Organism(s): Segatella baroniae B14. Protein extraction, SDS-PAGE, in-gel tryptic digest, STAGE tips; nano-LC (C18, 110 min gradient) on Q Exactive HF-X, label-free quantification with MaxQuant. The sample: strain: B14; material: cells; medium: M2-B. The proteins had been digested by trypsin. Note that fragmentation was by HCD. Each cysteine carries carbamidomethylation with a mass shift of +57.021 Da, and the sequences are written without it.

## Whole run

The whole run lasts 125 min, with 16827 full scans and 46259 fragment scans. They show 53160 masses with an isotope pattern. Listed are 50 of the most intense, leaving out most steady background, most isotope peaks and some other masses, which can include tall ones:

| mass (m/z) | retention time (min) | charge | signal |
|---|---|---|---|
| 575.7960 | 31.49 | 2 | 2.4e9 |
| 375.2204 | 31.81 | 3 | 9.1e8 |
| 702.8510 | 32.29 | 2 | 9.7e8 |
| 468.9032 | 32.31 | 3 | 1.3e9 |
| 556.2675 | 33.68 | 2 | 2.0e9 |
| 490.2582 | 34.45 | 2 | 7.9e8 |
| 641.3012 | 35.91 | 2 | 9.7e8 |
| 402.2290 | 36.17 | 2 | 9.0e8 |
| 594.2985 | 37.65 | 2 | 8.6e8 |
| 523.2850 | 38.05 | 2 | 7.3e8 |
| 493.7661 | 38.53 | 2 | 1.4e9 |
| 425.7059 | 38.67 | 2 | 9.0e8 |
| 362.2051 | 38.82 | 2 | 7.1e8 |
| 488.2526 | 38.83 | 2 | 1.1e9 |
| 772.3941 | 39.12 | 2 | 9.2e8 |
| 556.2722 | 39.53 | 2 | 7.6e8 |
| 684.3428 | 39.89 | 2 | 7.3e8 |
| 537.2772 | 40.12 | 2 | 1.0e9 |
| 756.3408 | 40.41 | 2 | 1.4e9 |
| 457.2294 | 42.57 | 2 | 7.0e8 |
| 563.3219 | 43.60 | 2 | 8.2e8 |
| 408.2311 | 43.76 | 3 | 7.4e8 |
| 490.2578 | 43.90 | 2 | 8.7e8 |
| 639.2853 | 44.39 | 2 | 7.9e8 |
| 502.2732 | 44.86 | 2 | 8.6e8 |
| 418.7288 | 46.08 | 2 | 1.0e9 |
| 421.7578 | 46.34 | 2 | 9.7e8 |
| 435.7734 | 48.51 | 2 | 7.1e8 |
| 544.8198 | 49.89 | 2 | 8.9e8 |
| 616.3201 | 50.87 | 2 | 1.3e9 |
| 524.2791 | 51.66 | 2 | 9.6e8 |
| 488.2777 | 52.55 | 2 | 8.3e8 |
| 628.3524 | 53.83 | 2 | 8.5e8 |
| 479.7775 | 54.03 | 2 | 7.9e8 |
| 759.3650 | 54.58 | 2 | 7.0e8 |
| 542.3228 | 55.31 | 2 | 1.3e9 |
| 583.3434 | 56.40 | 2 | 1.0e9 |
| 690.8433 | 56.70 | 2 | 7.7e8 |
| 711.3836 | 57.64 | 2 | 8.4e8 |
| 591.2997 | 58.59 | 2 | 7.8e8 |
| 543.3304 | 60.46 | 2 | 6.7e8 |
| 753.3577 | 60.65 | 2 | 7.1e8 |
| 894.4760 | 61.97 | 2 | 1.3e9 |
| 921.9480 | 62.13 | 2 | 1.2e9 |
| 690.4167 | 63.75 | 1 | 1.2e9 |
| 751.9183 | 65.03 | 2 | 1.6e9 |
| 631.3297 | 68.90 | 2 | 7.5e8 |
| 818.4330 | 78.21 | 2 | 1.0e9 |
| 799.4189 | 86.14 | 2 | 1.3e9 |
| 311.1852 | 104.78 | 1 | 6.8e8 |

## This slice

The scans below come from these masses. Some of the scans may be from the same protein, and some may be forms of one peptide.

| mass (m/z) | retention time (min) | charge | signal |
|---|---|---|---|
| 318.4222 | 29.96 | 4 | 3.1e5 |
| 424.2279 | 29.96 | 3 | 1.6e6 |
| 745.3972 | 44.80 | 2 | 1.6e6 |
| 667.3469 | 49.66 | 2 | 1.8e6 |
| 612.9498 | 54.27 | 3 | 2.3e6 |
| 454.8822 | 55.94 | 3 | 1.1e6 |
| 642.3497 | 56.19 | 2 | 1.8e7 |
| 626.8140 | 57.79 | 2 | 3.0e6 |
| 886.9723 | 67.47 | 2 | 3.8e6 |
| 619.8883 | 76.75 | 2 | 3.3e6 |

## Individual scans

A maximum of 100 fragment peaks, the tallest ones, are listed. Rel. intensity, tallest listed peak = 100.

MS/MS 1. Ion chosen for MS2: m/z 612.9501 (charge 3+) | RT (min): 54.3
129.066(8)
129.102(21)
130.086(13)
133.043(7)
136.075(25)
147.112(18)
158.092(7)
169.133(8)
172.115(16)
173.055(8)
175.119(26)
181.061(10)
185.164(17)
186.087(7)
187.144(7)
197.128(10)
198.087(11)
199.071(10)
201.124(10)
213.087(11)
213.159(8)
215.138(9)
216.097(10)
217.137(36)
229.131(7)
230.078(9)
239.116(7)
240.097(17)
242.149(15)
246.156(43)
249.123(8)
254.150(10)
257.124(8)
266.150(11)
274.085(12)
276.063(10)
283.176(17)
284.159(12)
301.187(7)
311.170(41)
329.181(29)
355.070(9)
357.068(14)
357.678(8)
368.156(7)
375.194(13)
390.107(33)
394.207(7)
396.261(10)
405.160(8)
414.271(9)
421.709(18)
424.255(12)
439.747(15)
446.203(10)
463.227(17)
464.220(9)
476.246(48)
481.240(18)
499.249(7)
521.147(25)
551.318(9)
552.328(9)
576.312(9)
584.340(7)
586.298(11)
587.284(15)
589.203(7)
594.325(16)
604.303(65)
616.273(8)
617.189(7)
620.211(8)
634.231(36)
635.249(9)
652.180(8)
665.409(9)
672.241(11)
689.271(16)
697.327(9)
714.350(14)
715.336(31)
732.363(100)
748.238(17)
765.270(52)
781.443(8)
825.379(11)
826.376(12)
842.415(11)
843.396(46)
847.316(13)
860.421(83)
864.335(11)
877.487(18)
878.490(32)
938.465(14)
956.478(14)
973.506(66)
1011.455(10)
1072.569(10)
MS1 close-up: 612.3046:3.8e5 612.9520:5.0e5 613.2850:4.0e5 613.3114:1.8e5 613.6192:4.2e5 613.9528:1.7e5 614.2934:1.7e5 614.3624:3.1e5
First choice: none found

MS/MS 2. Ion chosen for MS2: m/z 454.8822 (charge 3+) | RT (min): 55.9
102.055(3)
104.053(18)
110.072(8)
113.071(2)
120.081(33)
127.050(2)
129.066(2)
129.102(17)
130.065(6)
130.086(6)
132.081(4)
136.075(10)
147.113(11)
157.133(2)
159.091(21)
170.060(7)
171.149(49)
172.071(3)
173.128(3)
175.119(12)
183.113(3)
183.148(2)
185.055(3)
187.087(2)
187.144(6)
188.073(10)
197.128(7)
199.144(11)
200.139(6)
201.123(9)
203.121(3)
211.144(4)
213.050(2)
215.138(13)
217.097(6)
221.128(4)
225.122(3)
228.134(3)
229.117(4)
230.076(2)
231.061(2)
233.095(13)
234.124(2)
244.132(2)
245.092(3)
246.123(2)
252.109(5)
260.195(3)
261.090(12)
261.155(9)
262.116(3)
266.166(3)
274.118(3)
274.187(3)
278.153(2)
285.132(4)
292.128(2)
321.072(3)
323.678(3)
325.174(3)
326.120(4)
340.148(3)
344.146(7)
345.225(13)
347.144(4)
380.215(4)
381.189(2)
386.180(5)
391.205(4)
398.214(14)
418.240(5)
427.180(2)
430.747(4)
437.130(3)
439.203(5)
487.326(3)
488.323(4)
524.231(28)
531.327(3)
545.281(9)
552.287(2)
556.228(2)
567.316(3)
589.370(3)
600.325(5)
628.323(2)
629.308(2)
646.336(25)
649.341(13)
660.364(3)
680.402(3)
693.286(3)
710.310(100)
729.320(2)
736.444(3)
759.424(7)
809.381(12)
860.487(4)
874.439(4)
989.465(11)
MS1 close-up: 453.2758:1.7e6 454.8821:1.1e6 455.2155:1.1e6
First choice: MEIDDITFHNK, 0.99
Protein: Thioesterase family protein (PBR_0925, D8DVC4, Segatella baroniae)
What each peak is: imm(E) at 102.055; imm(M) at 104.053; imm(H) at 110.072; imm(F) at 120.081; y1-18 at 129.102; y1-17 at 130.086; y1 at 147.113; a2 at 233.095; y2-17 at 244.132; b2 at 261.090; y2 at 261.155; internal-IDD at 344.146; y6^2 at 380.215; y3-17 at 381.189; internal-TFH at 386.180; y3 at 398.214; y4 at 545.281; y5-18 at 628.323; y5-17 at 629.308; y5 at 646.336; y7 at 874.439; y8 at 989.465

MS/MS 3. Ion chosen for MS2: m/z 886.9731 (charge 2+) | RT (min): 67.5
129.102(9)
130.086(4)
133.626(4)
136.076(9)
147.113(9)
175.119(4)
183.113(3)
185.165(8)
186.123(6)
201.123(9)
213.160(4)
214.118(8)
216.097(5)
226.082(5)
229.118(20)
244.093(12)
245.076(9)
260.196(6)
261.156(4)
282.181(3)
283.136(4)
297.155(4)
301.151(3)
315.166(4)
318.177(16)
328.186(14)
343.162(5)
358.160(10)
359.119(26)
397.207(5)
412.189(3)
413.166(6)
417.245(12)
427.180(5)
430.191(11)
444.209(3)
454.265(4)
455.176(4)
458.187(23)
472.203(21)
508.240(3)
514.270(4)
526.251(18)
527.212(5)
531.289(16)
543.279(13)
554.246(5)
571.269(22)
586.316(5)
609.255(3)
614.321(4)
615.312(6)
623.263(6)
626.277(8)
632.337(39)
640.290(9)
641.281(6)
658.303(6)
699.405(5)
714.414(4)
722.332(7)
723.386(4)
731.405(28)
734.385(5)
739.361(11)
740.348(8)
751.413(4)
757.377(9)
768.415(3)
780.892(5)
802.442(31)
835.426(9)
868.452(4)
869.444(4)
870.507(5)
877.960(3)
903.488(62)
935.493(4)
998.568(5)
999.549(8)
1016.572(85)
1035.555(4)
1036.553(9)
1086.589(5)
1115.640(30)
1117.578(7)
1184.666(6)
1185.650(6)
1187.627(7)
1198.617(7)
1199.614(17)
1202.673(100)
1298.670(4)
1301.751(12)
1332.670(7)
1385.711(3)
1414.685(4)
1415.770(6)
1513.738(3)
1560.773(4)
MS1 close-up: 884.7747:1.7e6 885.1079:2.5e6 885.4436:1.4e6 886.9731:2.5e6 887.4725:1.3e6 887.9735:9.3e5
First choice: IDENVSVLTAVTNVGNK, 0.99
Protein: Thioesterase family protein (PBR_0925, D8DVC4, Segatella baroniae)
What each peak is: y1-18 at 129.102; y1-17 at 130.086; y1 at 147.113; internal-VL-28 at 185.165; internal-NV-28 at 186.123; a2 at 201.123; internal-VL at 213.160; internal-NV at 214.118; internal-TN at 216.097; internal-EN-18 at 226.082; b2 at 229.118; internal-EN at 244.093; internal-DE at 245.076; y2 at 261.156; internal-VTN-18 at 297.155; y3-17 at 301.151; internal-VTN at 315.166; y3 at 318.177; internal-ENV at 343.162; b3 at 358.160; internal-DEN at 359.119; y4 at 417.245; internal-ENVS at 430.191; a4 at 444.209; b4-17 at 455.176; internal-DENV at 458.187; b4 at 472.203; y5 at 531.289; a5 at 543.279; b5-17 at 554.246; b5 at 571.269; y6-18 at 614.321; y6-17 at 615.312; y6 at 632.337; b6-18 at 640.290; b6-17 at 641.281; b6 at 658.303; y7 at 731.405; b7-18 at 739.361; b7-17 at 740.348; b7 at 757.377; y8 at 802.442; precursor-18^2 at 877.960; y9 at 903.488; y10-18 at 998.568; y10-17 at 999.549; y10 at 1016.572; y11 at 1115.640; y12-18 at 1184.666; y12-17 at 1185.650; y12 at 1202.673; y13 at 1301.751

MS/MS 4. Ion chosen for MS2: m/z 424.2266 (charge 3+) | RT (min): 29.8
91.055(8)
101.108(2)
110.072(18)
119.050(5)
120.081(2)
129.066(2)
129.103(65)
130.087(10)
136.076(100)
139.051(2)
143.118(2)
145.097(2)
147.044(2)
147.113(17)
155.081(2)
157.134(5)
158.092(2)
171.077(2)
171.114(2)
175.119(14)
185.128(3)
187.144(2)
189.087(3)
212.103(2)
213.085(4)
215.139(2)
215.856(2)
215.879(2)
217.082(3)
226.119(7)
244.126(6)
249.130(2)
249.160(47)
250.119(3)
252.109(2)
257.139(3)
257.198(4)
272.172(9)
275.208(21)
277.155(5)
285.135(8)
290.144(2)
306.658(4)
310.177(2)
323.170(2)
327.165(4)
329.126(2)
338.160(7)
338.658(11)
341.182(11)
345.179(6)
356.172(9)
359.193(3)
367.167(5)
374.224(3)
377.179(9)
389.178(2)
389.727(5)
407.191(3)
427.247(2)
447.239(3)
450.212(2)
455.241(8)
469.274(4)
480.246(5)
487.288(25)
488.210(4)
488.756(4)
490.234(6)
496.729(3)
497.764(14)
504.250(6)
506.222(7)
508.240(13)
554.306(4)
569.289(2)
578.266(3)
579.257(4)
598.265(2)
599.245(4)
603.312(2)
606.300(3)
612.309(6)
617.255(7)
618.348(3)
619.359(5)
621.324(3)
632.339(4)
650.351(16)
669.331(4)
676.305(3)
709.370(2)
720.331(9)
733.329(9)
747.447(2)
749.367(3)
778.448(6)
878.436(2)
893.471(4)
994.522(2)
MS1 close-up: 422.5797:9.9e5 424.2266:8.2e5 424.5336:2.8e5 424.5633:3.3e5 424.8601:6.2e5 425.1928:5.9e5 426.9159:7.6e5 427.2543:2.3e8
First choice: YITDKYPDKK, 0.99
Protein: Carbonate dehydratase (PBR_2726, D8DXA3, Segatella baroniae)
What each peak is: imm(K) at 101.108; y1-18 at 129.103; y1-17 at 130.087; imm(Y) at 136.076; y1 at 147.113; internal-IT-28 at 187.144; internal-TD-28 at 189.087; internal-PD at 213.085; internal-IT at 215.139; internal-TD at 217.082; a2 at 249.160; y2-18 at 257.198; y2 at 275.208; b2 at 277.155; internal-TDK-18 at 327.165; internal-PDK at 341.182; internal-TDK at 345.179; y6^2 at 389.727; internal-DKY at 407.191; y7^2 at 447.239; y4-18 at 469.274; y4 at 487.288; y8-18^2 at 488.756; y8^2 at 497.764; internal-TDKY at 508.240; y9^2 at 554.306; b5-18 at 603.312; b5 at 621.324; y5-18 at 632.339; y5 at 650.351; y6 at 778.448; y7 at 893.471; y8 at 994.522

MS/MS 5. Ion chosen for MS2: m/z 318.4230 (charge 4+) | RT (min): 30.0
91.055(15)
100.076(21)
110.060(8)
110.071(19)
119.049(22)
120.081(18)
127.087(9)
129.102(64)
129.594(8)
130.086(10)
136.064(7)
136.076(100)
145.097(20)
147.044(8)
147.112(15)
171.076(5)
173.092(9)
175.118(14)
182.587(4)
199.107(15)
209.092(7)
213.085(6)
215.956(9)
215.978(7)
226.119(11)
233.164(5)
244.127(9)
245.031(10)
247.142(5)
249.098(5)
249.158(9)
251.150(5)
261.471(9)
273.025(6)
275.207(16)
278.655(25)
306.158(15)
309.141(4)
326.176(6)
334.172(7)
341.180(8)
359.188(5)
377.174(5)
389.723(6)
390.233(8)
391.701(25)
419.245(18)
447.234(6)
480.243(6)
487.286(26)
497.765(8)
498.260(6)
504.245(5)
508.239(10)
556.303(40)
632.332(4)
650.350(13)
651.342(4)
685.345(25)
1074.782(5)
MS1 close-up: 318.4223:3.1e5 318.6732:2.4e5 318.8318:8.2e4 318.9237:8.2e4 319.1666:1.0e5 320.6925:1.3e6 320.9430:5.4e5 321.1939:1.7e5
Same neutral mass as scan 4, in a different charge state and at about the same time. The peaks in common include that scan's y1, y2, y4, y5, y6^2, y7^2 and y8^2.
First choice: YITDKYPDKK, 0.99
Protein: Carbonate dehydratase (PBR_2726, D8DXA3, Segatella baroniae)
What each peak is: y1-18 at 129.102; y2-17^2 at 129.594; y1-17 at 130.086; imm(Y) at 136.076; y1 at 147.112; a2 at 249.158; y2 at 275.207; internal-PDK at 341.180; y6^2 at 389.723; y3 at 390.233; y7^2 at 447.234; y4 at 487.286; y8^2 at 497.765; internal-DKYP at 504.245; internal-TDKY at 508.239; y5-18 at 632.332; y5 at 650.350

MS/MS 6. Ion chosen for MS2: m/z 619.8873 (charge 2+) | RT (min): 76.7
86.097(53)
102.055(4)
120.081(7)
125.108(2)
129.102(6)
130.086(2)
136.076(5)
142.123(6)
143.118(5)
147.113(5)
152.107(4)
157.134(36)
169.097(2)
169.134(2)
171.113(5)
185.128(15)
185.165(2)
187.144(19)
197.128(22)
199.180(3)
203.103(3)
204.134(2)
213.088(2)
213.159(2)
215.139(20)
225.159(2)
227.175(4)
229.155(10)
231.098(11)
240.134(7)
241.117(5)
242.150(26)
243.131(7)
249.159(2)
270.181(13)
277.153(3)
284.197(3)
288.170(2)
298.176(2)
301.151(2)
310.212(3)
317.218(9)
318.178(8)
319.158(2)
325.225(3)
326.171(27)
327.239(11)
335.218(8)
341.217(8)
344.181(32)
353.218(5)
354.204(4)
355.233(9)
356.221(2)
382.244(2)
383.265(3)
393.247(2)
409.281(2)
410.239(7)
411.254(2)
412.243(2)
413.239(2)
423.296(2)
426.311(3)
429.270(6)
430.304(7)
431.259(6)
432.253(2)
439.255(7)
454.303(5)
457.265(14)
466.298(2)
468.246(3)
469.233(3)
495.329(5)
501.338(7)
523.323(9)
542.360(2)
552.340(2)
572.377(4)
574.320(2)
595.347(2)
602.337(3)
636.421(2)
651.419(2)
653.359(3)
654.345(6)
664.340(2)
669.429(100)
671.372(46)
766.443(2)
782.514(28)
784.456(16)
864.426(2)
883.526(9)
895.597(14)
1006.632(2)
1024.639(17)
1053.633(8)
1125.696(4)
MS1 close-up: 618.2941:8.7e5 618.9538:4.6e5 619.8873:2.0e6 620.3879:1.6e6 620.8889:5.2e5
First choice: LTELLPAALGLK, 0.99
Protein: Carbonate dehydratase (PBR_2726, D8DXA3, Segatella baroniae)
What each peak is: imm(L/I) at 86.097; imm(E) at 102.055; y1-18 at 129.102; y1-17 at 130.086; internal-LG-28 at 143.118; y1 at 147.113; internal-AL-28 at 157.134; internal-PA at 169.097; internal-LG at 171.113; internal-AL at 185.128; a2 at 187.144; b2-18 at 197.128; internal-LL-28 at 199.180; internal-TE-28 at 203.103; internal-TE-18 at 213.088; b2 at 215.139; internal-LL at 227.175; internal-TE at 231.098; internal-PAA at 240.134; internal-ALG at 242.150; internal-LGL at 284.197; y3 at 317.218; b3-18 at 326.171; y7^2 at 335.218; b3 at 344.181; internal-LPAA at 353.218; internal-ALGL at 355.233; internal-ELL at 356.221; internal-PAALG at 410.239; a4 at 429.270; y4 at 430.304; b4-18 at 439.255; b4 at 457.265; y5 at 501.338; internal-PAALGL at 523.323; b5-18 at 552.340; y6 at 572.377; y7 at 669.429; y8 at 782.514; y9 at 895.597; y10-18 at 1006.632; y10 at 1024.639; y11 at 1125.696

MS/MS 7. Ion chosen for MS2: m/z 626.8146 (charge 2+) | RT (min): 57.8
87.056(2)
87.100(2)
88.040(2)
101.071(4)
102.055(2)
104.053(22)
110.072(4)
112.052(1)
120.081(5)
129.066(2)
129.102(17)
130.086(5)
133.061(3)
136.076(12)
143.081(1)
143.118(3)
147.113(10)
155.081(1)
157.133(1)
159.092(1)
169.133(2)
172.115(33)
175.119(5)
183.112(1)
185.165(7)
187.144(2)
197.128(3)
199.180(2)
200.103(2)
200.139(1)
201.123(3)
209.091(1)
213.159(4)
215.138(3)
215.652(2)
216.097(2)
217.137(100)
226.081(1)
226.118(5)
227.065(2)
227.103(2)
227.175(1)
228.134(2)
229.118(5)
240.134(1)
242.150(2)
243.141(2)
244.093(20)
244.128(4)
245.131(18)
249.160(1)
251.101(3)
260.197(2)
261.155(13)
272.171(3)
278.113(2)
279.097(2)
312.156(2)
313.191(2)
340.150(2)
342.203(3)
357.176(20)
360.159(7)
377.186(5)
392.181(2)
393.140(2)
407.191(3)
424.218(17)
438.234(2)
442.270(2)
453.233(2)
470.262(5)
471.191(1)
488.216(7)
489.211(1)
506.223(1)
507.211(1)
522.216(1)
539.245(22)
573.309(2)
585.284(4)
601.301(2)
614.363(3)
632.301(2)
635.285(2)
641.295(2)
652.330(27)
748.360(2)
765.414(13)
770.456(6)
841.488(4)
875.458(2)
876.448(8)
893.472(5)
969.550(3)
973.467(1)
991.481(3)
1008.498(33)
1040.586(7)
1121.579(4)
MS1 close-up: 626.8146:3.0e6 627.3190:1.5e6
First choice: MIDQIIDYNK, 0.99
Protein: Carbonate dehydratase (PBR_2726, D8DXA3, Segatella baroniae)
What each peak is: imm(N) at 87.056; imm(D) at 88.040; imm(Q) at 101.071; imm(M) at 104.053; y1-18 at 129.102; y1-17 at 130.086; imm(Y) at 136.076; y1 at 147.113; internal-II-28 at 199.180; internal-ID-28 at 201.123; internal-DQ-28 at 216.097; a2 at 217.137; internal-II at 227.175; internal-ID at 229.118; internal-QI at 242.150; internal-DQ at 244.093; y2-17 at 244.128; b2 at 245.131; internal-DY-28 at 251.101; y2 at 261.155; internal-YN at 278.113; internal-DY at 279.097; internal-IID at 342.203; internal-IDQ at 357.176; b3 at 360.159; internal-IDY at 392.181; internal-DYN at 393.140; y3-17 at 407.191; y3 at 424.218; y7-18^2 at 438.234; internal-IDQI at 470.262; b4-17 at 471.191; b4 at 488.216; internal-IDYN at 506.223; y4-17 at 522.216; y4 at 539.245; a5 at 573.309; b5 at 601.301; y5 at 652.330; y6 at 765.414; y7-18 at 875.458; y7-17 at 876.448; y7 at 893.472; y8-17 at 991.481; y8 at 1008.498; y9 at 1121.579

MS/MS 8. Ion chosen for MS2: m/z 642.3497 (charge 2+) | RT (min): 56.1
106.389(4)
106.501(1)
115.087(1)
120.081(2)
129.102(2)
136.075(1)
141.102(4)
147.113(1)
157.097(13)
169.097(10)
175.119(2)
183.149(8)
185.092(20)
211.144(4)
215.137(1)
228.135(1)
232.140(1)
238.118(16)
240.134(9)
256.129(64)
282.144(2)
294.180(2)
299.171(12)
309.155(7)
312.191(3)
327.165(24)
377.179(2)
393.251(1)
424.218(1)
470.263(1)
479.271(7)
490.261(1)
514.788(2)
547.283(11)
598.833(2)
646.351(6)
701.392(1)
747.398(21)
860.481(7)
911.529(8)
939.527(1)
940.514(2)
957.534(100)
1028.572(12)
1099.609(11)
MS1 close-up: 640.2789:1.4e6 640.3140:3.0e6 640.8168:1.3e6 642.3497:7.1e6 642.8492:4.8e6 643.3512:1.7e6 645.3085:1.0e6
First choice: SPNRLGNVRDR, 0.40
Protein: GmrSD restriction endonucleases N-terminal domain-containing protein (PBR_0270, D8DTY3, Segatella baroniae), if the peptide is right
What each peak is: a2 at 157.097; y1 at 175.119; b2 at 185.092; y10^2 at 598.833; y9 at 1099.609

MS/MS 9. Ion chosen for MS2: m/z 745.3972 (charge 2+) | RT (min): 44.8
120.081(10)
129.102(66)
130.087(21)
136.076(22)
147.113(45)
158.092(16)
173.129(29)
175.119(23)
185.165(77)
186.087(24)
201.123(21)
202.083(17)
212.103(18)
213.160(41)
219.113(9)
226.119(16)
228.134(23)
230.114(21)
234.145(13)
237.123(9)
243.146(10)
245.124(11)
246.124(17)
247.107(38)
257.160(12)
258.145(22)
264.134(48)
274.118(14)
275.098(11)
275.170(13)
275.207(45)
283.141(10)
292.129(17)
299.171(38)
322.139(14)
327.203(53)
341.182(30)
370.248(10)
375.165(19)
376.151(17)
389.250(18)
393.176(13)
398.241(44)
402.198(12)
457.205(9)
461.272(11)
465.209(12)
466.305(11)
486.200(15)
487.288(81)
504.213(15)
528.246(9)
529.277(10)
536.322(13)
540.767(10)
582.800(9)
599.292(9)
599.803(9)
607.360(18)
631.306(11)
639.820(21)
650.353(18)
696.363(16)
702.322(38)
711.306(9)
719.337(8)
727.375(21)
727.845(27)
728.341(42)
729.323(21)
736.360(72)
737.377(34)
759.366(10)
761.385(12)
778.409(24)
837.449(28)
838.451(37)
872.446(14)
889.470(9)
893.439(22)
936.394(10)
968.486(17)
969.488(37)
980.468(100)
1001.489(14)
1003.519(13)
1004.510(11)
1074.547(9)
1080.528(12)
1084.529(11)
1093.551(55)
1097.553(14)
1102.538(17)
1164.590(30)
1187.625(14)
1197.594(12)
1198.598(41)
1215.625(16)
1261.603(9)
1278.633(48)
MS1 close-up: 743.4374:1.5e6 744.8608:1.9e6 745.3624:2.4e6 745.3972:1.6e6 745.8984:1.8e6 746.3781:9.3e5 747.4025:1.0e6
First choice: RGVTDETIETIQK, 0.90
Protein: Carbonate dehydratase (PBR_2726, D8DXA3, Segatella baroniae)
What each peak is: y1-18 at 129.102; y1-17 at 130.087; y1 at 147.113; y2-18 at 257.160; y2-17 at 258.145; y2 at 275.170; y3-18 at 370.248; b5 at 529.277; b11-17^2 at 599.803; b7 at 759.366; b8 at 872.446; b9 at 1001.489; a10 at 1074.547; b10-18 at 1084.529; b10 at 1102.538; a11 at 1187.625; b11-18 at 1197.594; b11-17 at 1198.598; b11 at 1215.625

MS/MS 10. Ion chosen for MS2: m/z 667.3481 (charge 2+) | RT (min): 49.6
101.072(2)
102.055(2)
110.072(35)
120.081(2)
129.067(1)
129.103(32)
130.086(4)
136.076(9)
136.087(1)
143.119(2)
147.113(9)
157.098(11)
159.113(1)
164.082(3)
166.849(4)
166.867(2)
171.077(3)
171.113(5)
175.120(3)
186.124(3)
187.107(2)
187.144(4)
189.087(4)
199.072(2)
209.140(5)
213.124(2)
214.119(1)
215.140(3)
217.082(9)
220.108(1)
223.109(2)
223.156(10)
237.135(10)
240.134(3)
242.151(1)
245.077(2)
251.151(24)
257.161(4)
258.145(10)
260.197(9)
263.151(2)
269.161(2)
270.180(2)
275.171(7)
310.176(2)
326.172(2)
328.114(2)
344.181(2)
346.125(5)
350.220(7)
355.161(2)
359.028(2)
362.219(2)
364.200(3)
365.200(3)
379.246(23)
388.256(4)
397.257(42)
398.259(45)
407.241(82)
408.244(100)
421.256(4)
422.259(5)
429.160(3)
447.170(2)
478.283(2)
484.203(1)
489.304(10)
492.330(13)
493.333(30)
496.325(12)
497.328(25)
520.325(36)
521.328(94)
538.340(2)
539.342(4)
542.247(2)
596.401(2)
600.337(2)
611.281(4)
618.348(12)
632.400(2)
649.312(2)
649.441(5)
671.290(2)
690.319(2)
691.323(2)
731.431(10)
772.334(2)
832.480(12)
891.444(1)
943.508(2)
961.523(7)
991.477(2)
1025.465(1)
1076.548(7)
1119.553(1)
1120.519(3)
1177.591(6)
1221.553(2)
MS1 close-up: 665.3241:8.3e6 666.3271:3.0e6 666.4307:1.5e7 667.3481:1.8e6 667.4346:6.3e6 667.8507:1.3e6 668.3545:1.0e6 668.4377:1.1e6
First choice: GVTDETIETIQK, 0.99
Protein: Carbonate dehydratase (PBR_2726, D8DXA3, Segatella baroniae)
What each peak is: imm(Q) at 101.072; imm(E) at 102.055; a2 at 129.103; y1-17 at 130.086; y1 at 147.113; b2 at 157.098; b3-18 at 240.134; y2-18 at 257.161; b3 at 258.145; y2 at 275.171; b4-18 at 355.161; y3 at 388.256; b5-18 at 484.203; y4 at 489.304; y5-18 at 600.337; y5 at 618.348; y6 at 731.431; y7 at 832.480; y8-18 at 943.508; y8 at 961.523; y9 at 1076.548; y10 at 1177.591

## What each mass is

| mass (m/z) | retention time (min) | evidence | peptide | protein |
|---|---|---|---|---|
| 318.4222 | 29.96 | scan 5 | YITDKYPDKK | Carbonate dehydratase (D8DXA3) |
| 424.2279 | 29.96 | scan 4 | YITDKYPDKK | Carbonate dehydratase (D8DXA3) |
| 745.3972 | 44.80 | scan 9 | RGVTDETIETIQK | Carbonate dehydratase (D8DXA3) |
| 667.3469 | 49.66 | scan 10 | GVTDETIETIQK | Carbonate dehydratase (D8DXA3) |
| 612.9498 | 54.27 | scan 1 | unknown | - |
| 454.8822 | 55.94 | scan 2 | MEIDDITFHNK | Thioesterase family protein (D8DVC4) |
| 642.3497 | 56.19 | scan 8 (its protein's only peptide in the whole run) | SPNRLGNVRDR (only a guess) | GmrSD restriction endonucleases N-terminal domain-containing protein (D8DTY3), if the peptide is right (rests on one peptide) |
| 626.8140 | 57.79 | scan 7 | MIDQIIDYNK | Carbonate dehydratase (D8DXA3) |
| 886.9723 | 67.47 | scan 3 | IDENVSVLTAVTNVGNK | Thioesterase family protein (D8DVC4) |
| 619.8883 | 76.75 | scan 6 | LTELLPAALGLK | Carbonate dehydratase (D8DXA3) |

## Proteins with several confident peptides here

- Scans 2 and 3: 2 peptides of Thioesterase family protein (PBR_0925, D8DVC4, Segatella baroniae). These scans cover residues 1-11 and 73-89 of its 152 residues.
- Scans 4, 5, 6, 7, 9 and 10: 5 peptides of Carbonate dehydratase (PBR_2726, D8DXA3, Segatella baroniae). These scans cover residues 1-10, 21-30, 41-52 and 114-126 of its 180 residues.